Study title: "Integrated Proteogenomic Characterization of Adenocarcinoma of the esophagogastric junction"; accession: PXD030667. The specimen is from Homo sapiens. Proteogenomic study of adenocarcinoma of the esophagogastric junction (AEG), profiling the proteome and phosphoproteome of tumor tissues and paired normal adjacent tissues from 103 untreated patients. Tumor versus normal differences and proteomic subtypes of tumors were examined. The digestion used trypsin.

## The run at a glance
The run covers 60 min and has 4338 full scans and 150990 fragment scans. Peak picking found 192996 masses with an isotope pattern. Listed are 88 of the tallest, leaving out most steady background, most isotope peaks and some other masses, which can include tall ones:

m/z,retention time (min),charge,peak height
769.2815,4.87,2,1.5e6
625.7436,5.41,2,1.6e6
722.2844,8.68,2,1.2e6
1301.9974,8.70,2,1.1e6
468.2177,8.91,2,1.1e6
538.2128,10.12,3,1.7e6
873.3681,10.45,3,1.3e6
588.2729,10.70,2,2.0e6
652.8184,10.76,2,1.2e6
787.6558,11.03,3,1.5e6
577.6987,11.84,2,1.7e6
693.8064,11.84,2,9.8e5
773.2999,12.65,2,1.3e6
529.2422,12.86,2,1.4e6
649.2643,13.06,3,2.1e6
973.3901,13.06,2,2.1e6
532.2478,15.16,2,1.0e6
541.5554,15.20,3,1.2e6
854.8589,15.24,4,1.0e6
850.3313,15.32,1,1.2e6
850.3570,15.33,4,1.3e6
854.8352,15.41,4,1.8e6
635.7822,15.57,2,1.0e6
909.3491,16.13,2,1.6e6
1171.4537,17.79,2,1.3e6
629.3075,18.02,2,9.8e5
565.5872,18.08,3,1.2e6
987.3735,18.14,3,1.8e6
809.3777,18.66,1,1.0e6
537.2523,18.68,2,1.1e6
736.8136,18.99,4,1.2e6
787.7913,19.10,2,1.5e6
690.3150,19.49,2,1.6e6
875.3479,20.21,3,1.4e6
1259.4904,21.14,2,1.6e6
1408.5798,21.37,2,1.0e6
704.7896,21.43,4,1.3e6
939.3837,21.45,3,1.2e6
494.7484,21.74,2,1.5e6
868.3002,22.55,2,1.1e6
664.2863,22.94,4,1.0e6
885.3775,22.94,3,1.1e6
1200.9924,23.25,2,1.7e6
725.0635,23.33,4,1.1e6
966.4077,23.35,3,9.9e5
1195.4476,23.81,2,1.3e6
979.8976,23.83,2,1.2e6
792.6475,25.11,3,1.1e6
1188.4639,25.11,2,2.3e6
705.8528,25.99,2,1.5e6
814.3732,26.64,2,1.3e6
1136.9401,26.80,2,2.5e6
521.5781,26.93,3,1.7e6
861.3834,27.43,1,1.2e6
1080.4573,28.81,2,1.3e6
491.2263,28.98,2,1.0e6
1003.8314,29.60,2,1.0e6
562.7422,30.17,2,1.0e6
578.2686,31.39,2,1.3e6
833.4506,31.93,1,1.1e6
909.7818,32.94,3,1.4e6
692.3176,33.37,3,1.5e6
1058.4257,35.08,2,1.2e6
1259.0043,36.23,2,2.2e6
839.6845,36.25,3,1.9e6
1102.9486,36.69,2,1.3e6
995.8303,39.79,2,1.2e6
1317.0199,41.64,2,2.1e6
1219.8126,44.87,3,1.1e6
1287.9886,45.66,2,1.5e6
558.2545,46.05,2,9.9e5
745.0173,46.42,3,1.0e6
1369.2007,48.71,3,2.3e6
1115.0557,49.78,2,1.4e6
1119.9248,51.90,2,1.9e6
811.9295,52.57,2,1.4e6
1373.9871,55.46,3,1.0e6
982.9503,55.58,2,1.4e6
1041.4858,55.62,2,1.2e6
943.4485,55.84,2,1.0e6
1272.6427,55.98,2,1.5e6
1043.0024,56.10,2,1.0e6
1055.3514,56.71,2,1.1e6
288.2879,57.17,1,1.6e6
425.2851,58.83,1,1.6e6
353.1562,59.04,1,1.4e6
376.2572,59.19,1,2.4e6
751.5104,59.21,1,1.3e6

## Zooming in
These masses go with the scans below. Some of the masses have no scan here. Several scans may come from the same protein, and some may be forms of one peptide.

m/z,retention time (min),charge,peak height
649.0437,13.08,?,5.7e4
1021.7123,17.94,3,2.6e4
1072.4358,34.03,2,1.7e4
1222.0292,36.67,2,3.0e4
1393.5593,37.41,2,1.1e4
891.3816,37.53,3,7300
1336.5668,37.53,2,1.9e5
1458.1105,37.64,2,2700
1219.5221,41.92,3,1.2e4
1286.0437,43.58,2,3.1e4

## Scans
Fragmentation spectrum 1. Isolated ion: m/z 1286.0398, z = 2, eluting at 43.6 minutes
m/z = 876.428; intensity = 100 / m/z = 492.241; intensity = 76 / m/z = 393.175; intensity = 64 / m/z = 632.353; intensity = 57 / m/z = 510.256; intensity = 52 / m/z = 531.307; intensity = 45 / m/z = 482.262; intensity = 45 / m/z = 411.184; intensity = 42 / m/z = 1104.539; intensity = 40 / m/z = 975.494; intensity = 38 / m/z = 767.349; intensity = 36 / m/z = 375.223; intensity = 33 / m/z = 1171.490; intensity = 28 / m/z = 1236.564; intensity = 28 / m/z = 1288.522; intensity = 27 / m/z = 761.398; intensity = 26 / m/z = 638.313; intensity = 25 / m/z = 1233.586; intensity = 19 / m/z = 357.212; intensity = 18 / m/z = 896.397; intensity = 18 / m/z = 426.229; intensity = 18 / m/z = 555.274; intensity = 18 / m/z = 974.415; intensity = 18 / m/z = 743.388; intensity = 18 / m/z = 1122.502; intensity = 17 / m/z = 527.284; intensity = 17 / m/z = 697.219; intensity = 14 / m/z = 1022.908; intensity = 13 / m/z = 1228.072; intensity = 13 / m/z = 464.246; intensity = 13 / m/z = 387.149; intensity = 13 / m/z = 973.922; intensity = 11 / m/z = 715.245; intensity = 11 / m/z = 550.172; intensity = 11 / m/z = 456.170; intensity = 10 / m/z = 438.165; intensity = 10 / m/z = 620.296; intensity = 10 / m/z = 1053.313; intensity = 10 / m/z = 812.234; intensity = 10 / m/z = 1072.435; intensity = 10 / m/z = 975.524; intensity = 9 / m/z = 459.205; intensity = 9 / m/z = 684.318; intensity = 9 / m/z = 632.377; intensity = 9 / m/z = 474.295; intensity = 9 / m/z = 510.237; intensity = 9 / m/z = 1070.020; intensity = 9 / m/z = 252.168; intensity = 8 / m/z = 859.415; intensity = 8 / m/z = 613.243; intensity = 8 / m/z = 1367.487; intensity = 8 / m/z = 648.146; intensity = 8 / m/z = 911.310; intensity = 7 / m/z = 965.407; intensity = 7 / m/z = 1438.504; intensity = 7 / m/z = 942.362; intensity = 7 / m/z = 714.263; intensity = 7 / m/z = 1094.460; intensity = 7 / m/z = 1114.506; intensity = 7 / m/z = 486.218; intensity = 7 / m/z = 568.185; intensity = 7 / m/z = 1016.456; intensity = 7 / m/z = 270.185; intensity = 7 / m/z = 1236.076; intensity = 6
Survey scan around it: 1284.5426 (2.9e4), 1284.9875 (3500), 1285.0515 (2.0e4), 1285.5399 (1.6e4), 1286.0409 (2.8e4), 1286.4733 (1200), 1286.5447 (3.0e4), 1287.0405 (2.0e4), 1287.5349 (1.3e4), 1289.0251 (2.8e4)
What each peak is: 375.22: y3 | 474.30: y4 | 531.31: y5 | 632.35: y6 | 761.40: y7 | 876.43: y8 | 975.49: y9 | 1104.54: y10 | 1233.59: y11 | 1022.91: y17++ | 1072.44: y18++ | 1171.49: y20++ | 527.28: b5 | 357.21: y3-H2O | 743.39: y7-H2O | 859.42: y8-NH3 | 973.92: y17-H3PO4++ | 1122.50: y20-H3PO4++ | 411.18: b4-NH3 | 510.26: b5-NH3 | 638.31: b6-NH3 | 767.35: b7-NH3 | 896.40: b8-NH3 | 387.15: internal-QEE | 486.22: internal-VQEE | 555.27: internal-PTVQE | 684.32: internal-PTVQEE | 974.42: y17-H3PO4++ isotope
Candidate: QTPTVQEES[Phospho]EEEEVDETGVEVK, 0.99

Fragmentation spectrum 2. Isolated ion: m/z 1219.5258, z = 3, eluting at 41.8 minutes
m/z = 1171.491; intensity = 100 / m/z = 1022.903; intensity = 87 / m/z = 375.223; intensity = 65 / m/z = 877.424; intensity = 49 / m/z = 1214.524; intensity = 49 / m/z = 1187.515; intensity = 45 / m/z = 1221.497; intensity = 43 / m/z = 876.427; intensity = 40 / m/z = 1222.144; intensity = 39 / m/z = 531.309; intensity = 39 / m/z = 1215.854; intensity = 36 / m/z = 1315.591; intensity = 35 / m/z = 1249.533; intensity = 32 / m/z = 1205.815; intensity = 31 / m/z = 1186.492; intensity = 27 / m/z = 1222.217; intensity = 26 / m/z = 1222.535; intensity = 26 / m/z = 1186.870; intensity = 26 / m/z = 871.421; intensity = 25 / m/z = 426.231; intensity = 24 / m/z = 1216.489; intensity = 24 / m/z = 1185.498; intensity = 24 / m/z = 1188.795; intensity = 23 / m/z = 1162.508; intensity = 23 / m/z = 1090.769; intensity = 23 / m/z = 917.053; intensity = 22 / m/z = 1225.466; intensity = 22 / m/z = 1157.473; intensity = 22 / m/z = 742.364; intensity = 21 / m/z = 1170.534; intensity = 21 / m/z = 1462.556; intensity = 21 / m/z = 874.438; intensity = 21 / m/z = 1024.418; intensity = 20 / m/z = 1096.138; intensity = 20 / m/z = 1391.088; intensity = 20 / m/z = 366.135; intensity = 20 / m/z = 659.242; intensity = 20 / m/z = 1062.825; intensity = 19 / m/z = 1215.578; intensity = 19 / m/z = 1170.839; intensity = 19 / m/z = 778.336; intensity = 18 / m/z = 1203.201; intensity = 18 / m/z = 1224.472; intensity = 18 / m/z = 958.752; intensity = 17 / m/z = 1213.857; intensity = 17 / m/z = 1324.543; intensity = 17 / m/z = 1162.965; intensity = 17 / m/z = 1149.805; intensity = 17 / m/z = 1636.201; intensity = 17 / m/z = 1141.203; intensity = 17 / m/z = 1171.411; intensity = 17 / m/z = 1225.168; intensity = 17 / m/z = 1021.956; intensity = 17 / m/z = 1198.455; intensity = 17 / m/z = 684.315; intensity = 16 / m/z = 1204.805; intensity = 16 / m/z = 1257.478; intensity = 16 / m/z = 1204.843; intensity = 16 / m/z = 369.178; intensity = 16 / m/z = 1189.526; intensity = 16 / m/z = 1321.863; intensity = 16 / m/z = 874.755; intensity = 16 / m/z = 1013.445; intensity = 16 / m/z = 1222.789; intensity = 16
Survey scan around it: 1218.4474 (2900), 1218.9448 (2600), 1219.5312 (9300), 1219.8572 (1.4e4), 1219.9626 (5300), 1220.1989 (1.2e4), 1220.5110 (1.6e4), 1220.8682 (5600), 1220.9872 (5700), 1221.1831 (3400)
Relative to scan 1, the neutral mass is about 1085.49 Da heavier. Shared peaks include scan 1's y3, y5, y8, y17++ and y20++.
What each peak is: 375.22: y3 | 531.31: y5 | 876.43: y8 | 1022.90: y17++ | 1171.49: y20++ | 742.36: b7 | 871.42: b8 | 1315.59: b12 | 1215.58: y11-H2O | 1162.51: y20-H2O++ | 1162.97: y20-NH3++ | 369.18: b4-H2O | 1186.87: parent-H3PO4+++ | 1213.86: parent-NH3+++ | 426.23: internal-PTVQ | 684.32: internal-PTVQEE
Candidate: EAVSNIQENTQTPTVQEES[Phospho]EEEEVDETGVEVK, 0.60

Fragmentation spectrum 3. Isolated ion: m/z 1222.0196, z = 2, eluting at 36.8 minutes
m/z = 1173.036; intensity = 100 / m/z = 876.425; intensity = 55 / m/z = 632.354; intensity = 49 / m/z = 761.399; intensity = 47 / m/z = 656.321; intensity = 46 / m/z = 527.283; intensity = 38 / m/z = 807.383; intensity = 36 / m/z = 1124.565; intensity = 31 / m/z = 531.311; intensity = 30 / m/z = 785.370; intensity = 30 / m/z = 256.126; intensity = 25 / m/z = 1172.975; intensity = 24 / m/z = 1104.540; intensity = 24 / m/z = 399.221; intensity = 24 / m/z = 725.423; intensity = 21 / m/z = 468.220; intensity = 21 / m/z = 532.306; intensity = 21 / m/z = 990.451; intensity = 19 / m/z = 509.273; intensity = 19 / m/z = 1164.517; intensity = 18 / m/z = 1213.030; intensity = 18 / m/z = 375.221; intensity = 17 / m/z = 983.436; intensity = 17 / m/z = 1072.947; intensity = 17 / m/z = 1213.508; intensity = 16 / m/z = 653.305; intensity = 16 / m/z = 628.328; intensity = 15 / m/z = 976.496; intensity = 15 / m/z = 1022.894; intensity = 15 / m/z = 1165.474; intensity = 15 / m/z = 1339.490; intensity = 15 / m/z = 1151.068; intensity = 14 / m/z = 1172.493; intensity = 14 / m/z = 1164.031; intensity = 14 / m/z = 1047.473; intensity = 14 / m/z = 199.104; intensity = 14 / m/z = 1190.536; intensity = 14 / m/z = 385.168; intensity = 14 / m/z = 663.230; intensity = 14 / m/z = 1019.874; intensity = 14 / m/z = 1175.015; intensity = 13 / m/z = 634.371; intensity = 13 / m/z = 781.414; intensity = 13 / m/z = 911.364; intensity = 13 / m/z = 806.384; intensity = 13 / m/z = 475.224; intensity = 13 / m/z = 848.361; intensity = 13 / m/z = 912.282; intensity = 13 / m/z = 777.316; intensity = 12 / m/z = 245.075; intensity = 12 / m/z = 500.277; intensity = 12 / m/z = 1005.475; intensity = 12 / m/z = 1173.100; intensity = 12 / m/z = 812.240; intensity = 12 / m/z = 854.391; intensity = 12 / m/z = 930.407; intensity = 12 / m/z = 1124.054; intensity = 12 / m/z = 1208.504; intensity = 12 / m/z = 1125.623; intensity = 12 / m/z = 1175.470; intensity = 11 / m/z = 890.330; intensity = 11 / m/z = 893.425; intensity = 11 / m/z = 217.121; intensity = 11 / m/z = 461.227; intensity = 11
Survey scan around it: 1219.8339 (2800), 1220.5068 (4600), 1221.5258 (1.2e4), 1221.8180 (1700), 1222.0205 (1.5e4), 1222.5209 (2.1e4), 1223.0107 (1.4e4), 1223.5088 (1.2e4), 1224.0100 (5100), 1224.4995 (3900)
Against scan 1, the neutral mass is about 128.04 Da lighter. The peaks in common include scan 1's y3, y5, y6, y7, y8, y10 and y17++.
What each peak is: 375.22: y3 | 531.31: y5 | 632.35: y6 | 761.40: y7 | 876.43: y8 | 1104.54: y10 | 1022.89: y17++ | 199.10: b2 | 399.22: b4 | 527.28: b5 | 656.32: b6 | 785.37: b7 | 1339.49: b11 | 509.27: b5-H2O | 854.39: b8-H3PO4 | 983.44: b9-H3PO4 | 628.33: a6 | 1173.04: parent-H3PO4++ | 1213.03: parent-H2O++ | 1213.51: parent-NH3++ | 245.08: internal-DE
Candidate: TPTVQEES[Phospho]EEEEVDETGVEVK, 0.98

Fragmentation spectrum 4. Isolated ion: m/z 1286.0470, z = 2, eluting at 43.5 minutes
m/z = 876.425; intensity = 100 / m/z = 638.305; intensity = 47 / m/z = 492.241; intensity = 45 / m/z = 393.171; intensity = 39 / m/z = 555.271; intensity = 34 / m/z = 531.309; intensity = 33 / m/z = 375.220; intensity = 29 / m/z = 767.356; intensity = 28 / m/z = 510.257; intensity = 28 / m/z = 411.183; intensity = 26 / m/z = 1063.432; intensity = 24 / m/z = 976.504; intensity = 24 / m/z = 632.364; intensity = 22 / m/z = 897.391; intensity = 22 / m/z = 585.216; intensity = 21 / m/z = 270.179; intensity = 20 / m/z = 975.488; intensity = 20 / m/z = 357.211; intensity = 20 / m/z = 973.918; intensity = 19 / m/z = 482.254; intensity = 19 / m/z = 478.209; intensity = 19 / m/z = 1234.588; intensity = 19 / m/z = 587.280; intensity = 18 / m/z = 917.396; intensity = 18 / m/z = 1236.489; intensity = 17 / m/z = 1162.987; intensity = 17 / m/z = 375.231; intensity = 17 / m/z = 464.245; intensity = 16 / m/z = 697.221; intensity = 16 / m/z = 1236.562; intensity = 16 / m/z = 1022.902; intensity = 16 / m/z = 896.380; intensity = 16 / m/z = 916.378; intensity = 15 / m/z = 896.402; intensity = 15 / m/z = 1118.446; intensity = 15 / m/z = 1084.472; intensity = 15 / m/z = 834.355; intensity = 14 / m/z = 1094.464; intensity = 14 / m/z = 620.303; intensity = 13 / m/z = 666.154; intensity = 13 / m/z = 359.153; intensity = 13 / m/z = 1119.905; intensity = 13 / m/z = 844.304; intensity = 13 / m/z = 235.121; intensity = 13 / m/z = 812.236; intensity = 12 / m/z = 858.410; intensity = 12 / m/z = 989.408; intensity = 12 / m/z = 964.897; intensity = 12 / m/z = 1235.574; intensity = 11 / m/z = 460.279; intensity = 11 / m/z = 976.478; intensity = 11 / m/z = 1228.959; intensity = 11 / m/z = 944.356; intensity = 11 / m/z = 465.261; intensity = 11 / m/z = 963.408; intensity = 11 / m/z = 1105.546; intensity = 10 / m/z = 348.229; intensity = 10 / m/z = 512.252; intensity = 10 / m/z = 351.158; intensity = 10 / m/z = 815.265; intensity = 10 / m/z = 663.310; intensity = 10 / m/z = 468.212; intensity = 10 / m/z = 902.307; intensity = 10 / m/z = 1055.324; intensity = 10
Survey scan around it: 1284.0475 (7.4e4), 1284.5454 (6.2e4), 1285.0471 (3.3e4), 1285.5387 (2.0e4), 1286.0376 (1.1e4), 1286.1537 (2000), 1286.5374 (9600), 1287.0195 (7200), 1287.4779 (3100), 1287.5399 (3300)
The same precursor as scan 1 and at about the same time. The peaks in common include scan 1's y3, y5, y6, y8, y9 and y17++.
What each peak is: 375.22: y3 | 531.31: y5 | 632.36: y6 | 876.43: y8 | 975.49: y9 | 1022.90: y17++ | 357.21: y3-H2O | 858.41: y8-H2O | 973.92: y17-H3PO4++ | 1063.43: y18-H2O++ | 1162.99: y20-NH3++ | 411.18: b4-NH3 | 510.26: b5-NH3 | 638.31: b6-NH3 | 767.36: b7-NH3 | 896.40: b8-NH3 | 555.27: internal-PTVQE
Candidate: QTPTVQEES[Phospho]EEEEVDETGVEVK, 0.75

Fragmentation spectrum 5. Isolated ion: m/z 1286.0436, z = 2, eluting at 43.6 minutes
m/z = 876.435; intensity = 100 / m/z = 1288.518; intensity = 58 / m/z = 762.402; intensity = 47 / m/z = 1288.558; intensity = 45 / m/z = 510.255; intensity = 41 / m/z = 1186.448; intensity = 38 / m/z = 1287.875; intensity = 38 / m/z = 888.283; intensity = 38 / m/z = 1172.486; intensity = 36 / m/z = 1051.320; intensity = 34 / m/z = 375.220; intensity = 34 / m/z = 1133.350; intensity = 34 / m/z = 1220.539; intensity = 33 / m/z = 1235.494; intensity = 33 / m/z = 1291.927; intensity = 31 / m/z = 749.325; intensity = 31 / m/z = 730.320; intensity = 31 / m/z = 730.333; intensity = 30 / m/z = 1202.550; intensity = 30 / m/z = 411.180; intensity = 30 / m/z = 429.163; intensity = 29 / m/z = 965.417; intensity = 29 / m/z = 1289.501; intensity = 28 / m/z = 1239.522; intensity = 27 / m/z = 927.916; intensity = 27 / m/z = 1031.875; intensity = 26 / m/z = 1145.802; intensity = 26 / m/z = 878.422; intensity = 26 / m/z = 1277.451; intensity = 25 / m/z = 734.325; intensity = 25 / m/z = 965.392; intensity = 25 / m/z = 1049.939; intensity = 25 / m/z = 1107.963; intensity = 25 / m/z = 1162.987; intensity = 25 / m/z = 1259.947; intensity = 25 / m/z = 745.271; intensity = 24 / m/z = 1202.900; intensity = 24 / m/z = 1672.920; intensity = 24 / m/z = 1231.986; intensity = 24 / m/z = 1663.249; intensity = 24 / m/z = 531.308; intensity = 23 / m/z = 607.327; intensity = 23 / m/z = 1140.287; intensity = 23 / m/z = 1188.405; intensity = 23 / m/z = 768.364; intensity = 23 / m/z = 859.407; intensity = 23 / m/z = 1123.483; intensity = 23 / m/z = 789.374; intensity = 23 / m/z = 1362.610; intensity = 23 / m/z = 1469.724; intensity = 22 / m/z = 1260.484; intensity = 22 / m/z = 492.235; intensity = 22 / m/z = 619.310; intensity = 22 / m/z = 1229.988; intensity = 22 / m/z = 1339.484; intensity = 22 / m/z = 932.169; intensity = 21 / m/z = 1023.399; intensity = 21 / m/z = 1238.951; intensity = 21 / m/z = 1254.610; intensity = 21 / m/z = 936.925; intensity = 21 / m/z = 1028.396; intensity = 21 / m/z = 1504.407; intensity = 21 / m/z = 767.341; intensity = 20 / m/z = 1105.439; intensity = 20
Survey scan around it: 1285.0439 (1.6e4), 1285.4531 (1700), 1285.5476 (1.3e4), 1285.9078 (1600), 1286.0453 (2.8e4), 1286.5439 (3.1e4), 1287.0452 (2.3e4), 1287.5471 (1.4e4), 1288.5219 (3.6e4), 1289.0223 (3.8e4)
What each peak is: 375.22: y3 | 531.31: y5 | 876.44: y8 | 1362.61: y12 | 859.41: y8-NH3 | 1162.99: y20-NH3++ | 411.18: b4-NH3 | 510.26: b5-NH3
Candidate: QTPTVQEES[Phospho]EEEEVDETGVEVK, 0.35

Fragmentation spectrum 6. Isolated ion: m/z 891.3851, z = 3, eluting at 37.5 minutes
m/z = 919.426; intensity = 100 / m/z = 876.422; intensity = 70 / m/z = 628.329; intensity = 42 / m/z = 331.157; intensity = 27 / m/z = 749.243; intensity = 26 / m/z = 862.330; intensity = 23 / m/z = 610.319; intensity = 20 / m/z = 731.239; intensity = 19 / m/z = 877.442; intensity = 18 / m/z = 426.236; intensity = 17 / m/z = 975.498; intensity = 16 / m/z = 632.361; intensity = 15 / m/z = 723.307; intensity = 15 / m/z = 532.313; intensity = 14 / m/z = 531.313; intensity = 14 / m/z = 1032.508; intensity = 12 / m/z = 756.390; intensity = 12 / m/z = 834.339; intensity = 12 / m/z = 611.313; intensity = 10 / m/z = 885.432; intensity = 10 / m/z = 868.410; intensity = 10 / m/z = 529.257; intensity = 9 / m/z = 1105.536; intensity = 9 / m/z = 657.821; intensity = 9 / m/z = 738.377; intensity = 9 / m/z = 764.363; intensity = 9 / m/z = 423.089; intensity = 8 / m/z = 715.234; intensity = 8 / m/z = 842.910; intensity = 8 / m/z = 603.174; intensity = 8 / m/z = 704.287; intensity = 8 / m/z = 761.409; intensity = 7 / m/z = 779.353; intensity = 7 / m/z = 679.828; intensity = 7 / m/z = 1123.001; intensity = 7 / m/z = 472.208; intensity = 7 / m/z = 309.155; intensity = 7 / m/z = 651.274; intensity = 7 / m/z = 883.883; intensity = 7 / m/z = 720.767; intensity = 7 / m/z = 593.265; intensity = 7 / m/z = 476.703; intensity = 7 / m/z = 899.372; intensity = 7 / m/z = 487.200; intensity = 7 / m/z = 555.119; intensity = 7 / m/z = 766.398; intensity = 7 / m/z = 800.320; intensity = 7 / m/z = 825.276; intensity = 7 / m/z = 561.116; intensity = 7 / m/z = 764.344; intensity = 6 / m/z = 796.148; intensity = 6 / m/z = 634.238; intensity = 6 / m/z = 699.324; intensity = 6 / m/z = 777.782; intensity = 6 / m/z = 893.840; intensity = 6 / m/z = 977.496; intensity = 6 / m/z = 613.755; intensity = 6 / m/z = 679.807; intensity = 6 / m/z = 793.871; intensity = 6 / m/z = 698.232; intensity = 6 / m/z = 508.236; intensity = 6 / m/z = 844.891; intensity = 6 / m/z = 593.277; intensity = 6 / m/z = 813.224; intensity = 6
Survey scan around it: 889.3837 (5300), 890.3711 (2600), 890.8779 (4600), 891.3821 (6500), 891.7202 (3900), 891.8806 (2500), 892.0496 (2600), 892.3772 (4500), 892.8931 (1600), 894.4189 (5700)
Compared with scan 1, this peptide measures about 101.07 Da heavier. Shared peaks include scan 1's y5, y6, y7, y8 and y9.
What each peak is: 531.31: y5 | 632.36: y6 | 761.41: y7 | 876.42: y8 | 975.50: y9 | 331.16: b3 | 529.26: b5 | 628.33: b6 | 756.39: b7 | 885.43: b8 | 610.32: b6-H2O | 611.31: b6-NH3 | 738.38: b7-H2O | 868.41: b8-NH3 | 426.24: internal-PTVQ | 487.20: internal-EEEV
Candidate: TQTPTVQEES[Phospho]EEEEVDETGVEVK, 0.90

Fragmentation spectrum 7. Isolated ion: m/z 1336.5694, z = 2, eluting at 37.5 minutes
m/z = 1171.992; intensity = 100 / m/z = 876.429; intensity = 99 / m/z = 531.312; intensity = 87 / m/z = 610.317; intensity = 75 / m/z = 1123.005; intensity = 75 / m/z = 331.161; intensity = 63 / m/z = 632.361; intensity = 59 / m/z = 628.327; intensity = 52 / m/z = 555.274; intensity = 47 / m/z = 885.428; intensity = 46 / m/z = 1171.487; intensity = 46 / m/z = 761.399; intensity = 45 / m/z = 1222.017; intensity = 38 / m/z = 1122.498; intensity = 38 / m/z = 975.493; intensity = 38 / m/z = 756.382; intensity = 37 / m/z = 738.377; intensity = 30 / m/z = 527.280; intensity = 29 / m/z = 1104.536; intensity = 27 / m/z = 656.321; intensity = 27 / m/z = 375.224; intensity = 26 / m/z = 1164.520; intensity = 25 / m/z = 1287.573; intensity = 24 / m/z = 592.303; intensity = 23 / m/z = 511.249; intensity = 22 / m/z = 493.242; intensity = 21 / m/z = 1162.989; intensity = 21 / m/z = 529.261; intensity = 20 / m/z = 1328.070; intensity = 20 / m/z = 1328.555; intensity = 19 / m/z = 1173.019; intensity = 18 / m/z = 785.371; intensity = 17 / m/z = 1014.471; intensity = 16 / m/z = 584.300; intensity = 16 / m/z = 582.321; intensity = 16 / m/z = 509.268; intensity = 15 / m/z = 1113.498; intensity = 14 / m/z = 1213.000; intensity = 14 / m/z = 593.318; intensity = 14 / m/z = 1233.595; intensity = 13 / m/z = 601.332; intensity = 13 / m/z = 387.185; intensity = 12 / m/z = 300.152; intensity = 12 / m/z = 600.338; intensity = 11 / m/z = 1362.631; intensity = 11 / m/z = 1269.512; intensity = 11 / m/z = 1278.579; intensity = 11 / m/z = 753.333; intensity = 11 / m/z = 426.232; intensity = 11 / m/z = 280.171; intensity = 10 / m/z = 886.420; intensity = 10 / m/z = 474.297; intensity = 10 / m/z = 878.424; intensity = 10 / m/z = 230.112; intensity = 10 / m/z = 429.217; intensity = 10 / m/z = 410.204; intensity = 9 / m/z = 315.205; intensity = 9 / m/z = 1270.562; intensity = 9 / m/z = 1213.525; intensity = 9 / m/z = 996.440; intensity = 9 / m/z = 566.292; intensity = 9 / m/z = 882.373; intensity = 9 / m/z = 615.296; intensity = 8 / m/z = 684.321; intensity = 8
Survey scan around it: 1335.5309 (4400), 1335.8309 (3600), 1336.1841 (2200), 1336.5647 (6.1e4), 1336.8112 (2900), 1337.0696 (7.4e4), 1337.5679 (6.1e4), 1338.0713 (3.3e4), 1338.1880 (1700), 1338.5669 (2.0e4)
The same neutral mass as scan 6, in a different charge state and at about the same time. The peaks in common include scan 6's b6, b7, b8, y5, y6, y7, y8 and y9.
What each peak is: 375.22: y3 | 474.30: y4 | 531.31: y5 | 632.36: y6 | 761.40: y7 | 876.43: y8 | 975.49: y9 | 1104.54: y10 | 1233.60: y11 | 1362.63: y12 | 1171.49: y20++ | 1222.02: y21++ | 230.11: b2 | 331.16: b3 | 529.26: b5 | 628.33: b6 | 756.38: b7 | 885.43: b8 | 1014.47: b9 | 1122.50: y20-H3PO4++ | 1162.99: y20-NH3++ | 1173.02: y21-H3PO4++ | 1213.00: y21-H2O++ | 410.20: b4-H2O | 511.25: b5-H2O | 610.32: b6-H2O | 738.38: b7-H2O | 600.34: a6 | 1287.57: parent-H3PO4++ | 1328.07: parent-NH3++ | 300.15: internal-TPT | 387.19: internal-ETGV | 426.23: internal-PTVQ | 555.27: internal-PTVQE | 684.32: internal-PTVQEE | 1123.01: y20-H3PO4++ isotope | 1171.99: y20++ isotope
Candidate: TQTPTVQEES[Phospho]EEEEVDETGVEVK, 0.99

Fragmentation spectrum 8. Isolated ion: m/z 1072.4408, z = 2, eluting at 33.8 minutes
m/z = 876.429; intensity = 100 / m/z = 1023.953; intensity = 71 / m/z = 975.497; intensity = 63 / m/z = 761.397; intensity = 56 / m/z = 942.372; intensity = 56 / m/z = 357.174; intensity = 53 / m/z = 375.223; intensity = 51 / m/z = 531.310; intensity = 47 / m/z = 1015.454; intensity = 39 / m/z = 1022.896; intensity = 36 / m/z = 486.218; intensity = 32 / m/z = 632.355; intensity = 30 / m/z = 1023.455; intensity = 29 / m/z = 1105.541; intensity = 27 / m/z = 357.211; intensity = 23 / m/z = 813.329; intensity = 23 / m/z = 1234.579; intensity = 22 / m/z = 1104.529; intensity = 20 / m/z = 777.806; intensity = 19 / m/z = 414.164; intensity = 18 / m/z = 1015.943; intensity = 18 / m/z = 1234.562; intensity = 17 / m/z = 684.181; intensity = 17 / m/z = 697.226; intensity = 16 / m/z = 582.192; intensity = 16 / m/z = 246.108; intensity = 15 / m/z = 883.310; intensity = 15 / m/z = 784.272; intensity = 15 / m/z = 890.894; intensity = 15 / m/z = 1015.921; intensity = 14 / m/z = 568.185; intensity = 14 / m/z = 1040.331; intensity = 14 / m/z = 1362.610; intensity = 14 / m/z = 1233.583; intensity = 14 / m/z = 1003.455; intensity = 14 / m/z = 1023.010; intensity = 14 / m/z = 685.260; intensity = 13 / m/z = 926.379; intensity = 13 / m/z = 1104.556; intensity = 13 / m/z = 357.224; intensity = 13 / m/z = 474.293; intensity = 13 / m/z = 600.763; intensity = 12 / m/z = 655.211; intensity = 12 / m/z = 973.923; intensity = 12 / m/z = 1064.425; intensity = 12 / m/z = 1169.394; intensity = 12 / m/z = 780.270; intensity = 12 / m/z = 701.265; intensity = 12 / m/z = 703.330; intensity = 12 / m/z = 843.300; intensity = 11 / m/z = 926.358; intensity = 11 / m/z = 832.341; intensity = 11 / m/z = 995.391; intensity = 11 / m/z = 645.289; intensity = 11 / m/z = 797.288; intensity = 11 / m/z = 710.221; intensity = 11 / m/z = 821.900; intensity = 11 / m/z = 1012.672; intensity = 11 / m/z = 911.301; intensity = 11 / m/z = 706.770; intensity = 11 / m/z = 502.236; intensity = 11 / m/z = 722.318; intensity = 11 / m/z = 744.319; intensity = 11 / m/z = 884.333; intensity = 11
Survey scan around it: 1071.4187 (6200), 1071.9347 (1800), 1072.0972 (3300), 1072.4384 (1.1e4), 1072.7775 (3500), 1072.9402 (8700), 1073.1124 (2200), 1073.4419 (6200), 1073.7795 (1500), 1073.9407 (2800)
Relative to scan 3, the neutral mass is about 299.16 Da lighter. The peaks in common include that scan's y3, y5, y6, y7, y8, y10 and y17++. Moved by the same mass: scan 3's b7 to 486.22 (b4 here), b11 to 1040.33 (b8 here).
What each peak is: 375.22: y3 | 474.29: y4 | 531.31: y5 | 632.36: y6 | 761.40: y7 | 876.43: y8 | 975.50: y9 | 1104.53: y10 | 1233.58: y11 | 1362.61: y12 | 1022.90: y17++ | 357.17: b3 | 486.22: b4 | 911.30: b7 | 1040.33: b8 | 1169.39: b9 | 357.21: y3-H2O | 973.92: y17-H3PO4++ | 813.33: b7-H3PO4 | 942.37: b8-H3PO4 | 1023.46: parent-H3PO4++ | 1105.54: y10 isotope
Candidate: VQEES[Phospho]EEEEVDETGVEVK, 0.99

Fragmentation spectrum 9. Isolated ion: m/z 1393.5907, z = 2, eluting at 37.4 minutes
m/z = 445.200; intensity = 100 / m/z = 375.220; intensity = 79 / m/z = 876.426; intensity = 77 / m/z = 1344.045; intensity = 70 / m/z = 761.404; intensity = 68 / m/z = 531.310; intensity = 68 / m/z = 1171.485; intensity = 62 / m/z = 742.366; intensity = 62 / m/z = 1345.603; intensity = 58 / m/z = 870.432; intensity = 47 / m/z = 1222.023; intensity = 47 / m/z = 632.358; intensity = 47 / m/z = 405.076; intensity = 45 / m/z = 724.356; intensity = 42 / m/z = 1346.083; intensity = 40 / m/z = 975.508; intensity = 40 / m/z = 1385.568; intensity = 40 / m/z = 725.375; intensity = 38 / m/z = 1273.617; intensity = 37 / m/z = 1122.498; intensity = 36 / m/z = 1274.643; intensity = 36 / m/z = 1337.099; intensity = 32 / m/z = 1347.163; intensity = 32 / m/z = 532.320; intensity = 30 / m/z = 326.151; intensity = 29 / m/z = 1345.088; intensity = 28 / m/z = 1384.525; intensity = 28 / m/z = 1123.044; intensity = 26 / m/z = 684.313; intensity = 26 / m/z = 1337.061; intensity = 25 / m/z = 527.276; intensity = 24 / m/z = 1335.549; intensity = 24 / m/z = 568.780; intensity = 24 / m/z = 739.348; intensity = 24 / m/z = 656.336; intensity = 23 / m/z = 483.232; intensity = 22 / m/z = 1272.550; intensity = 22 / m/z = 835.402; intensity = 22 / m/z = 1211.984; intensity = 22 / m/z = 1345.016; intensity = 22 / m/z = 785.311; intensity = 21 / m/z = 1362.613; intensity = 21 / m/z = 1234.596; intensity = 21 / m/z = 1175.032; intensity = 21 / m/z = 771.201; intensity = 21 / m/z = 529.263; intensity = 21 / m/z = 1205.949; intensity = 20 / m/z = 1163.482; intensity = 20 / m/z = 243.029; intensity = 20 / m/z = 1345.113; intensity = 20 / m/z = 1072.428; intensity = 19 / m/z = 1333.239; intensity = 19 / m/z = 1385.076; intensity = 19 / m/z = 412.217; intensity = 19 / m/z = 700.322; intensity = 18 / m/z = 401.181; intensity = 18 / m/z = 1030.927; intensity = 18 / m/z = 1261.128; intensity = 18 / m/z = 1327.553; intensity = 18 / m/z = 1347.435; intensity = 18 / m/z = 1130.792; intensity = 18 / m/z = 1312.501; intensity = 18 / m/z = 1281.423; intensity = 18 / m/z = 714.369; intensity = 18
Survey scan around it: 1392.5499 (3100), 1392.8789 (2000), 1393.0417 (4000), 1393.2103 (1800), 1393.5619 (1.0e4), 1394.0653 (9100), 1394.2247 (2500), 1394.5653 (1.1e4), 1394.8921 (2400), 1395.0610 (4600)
Against scan 6, the neutral mass is about 114.03 Da heavier. Shared peaks include scan 6's y5, y6, y7, y8 and y9. Moved by the same mass: scan 6's b3 to 445.20 (b4 here), b6 to 742.37 (b7 here), b7 to 870.43 (b8 here).
What each peak is: 375.22: y3 | 531.31: y5 | 632.36: y6 | 761.40: y7 | 876.43: y8 | 975.51: y9 | 1362.61: y12 | 1072.43: y18++ | 1171.49: y20++ | 1222.02: y21++ | 445.20: b4 | 742.37: b7 | 870.43: b8 | 1345.60: y12-NH3 | 1122.50: y20-H3PO4++ | 1327.55: y23-H2O++ | 724.36: b7-H2O | 714.37: a7 | 1385.08: parent-NH3++ | 684.31: internal-PTVQEE | 1385.57: parent-NH3++ isotope
Candidate: NTQTPTVQEES[Phospho]EEEEVDETGVEVK, 0.98

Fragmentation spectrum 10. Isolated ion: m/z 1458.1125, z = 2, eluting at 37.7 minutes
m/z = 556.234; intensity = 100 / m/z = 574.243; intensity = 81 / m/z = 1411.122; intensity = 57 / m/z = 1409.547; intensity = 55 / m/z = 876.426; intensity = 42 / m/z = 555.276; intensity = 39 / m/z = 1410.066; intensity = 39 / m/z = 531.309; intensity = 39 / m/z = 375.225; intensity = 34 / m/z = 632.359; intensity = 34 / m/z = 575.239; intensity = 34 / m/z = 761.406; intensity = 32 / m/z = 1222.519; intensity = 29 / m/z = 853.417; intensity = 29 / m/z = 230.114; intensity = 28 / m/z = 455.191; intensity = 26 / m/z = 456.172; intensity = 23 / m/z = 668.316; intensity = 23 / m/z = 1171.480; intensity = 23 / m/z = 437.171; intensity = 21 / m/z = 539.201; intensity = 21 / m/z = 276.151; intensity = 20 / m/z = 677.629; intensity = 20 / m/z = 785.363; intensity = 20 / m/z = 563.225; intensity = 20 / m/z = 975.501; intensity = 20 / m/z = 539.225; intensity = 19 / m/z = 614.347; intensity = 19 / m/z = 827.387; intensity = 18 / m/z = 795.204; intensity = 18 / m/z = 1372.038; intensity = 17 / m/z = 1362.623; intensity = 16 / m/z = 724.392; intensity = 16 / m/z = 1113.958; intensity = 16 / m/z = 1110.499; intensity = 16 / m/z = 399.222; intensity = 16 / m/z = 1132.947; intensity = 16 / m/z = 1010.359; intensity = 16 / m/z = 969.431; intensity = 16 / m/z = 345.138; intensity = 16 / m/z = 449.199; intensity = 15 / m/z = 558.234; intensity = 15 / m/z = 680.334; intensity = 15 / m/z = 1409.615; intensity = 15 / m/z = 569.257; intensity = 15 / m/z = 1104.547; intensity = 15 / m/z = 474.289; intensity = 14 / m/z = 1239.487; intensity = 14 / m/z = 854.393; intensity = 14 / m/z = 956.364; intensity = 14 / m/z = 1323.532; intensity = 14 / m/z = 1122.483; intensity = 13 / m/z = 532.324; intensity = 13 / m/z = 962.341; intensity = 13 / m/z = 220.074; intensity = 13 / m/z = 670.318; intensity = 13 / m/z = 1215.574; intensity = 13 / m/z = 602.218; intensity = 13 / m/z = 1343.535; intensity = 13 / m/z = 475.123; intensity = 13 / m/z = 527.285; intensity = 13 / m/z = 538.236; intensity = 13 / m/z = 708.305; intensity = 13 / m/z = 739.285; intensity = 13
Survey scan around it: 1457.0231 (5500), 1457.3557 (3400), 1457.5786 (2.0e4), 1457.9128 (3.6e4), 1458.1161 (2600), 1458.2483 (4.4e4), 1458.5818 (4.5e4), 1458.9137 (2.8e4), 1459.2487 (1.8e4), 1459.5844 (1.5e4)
Compared with scan 9, the neutral mass is about 129.04 Da heavier. Recurring here: scan 9's y3, y5, y6, y7, y8, y9, y12 and y20++. Moved by the same mass: that scan's b4 to 574.24 (b5 here).
What each peak is: 375.23: y3 | 474.29: y4 | 531.31: y5 | 632.36: y6 | 761.41: y7 | 876.43: y8 | 975.50: y9 | 1104.55: y10 | 1362.62: y12 | 1171.48: y20++ | 345.14: b3 | 574.24: b5 | 614.35: y6-H2O | 1215.57: y11-H2O | 1113.96: y19-H2O++ | 1122.48: y20-H3PO4++ | 455.19: b4-H2O | 456.17: b4-NH3 | 556.23: b5-H2O | 854.39: b8-NH3 | 1110.50: b10-H2O | 230.11: internal-TQ | 399.22: internal-TPTV | 555.28: internal-PTVQE
Candidate: ENTQTPTVQEES[Phospho]EEEEVDETGVEVK, 0.75 / ENTQTPT[Phospho]VQEESEEEEVDETGVEVK, 0.15
These differ only in where the modification sits.

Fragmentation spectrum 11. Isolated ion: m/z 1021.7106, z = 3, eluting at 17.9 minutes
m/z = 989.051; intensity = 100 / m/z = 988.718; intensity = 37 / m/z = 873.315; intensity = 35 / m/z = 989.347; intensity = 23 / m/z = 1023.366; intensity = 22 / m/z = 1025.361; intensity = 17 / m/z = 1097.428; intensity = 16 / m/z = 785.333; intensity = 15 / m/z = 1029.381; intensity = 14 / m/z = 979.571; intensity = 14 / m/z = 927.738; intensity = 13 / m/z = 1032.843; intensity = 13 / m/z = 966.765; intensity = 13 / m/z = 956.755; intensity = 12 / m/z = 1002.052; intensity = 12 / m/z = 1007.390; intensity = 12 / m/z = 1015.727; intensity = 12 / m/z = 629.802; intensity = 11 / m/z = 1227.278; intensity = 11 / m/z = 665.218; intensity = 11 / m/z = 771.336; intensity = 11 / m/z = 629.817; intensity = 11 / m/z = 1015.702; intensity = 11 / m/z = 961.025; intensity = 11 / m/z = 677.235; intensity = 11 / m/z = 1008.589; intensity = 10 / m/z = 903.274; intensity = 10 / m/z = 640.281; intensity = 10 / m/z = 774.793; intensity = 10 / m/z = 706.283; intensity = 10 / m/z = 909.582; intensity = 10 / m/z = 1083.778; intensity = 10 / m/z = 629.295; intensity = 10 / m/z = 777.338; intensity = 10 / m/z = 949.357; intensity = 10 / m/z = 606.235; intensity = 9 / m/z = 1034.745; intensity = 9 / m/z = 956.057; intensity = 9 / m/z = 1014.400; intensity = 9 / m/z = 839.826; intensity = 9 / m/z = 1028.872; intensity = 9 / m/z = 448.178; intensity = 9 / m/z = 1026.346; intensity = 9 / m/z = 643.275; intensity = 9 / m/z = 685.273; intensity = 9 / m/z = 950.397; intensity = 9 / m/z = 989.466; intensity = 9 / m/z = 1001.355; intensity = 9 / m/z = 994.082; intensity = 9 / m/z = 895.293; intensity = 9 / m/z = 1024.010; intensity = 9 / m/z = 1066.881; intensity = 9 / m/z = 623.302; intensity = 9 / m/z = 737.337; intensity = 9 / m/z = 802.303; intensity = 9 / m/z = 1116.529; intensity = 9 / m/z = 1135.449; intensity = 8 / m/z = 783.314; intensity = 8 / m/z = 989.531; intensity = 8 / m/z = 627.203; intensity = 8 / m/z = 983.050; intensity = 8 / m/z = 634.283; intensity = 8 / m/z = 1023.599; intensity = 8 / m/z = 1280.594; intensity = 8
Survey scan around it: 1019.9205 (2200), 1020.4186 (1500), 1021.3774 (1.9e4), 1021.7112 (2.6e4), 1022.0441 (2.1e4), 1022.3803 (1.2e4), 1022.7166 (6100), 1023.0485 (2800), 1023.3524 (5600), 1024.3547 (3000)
What each peak is: none
Candidate: unidentified

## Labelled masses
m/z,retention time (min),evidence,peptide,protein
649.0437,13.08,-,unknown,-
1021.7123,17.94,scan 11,unknown,-
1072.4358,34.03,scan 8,VQEES[Phospho]EEEEVDETGVEVK,NACA (or a close relative)
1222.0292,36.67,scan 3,TPTVQEES[Phospho]EEEEVDETGVEVK,NACA (or a close relative)
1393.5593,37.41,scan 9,NTQTPTVQEES[Phospho]EEEEVDETGVEVK,NACA (or a close relative)
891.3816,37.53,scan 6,TQTPTVQEES[Phospho]EEEEVDETGVEVK,NACA (or a close relative)
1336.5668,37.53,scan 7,TQTPTVQEES[Phospho]EEEEVDETGVEVK,NACA (or a close relative)
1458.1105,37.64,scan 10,ENTQTPTVQEES[Phospho]EEEEVDETGVEVK (site uncertain),NACA (or a close relative)
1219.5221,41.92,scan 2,EAVSNIQENTQTPTVQEES[Phospho]EEEEVDETGVEVK (uncertain),"NACA, if the peptide is right"
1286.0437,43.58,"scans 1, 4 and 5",QTPTVQEES[Phospho]EEEEVDETGVEVK,NACA (or a close relative)

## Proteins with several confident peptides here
- Scans 1, 3, 6, 7, 8, 9 and 10: 6 peptides of Nascent polypeptide-associated complex subunit alpha (NACA, Q13765). These scans cover residues 155-179 of its 215 residues. Each could also come from a close relative. Scans 2, 4 and 5 may belong here too.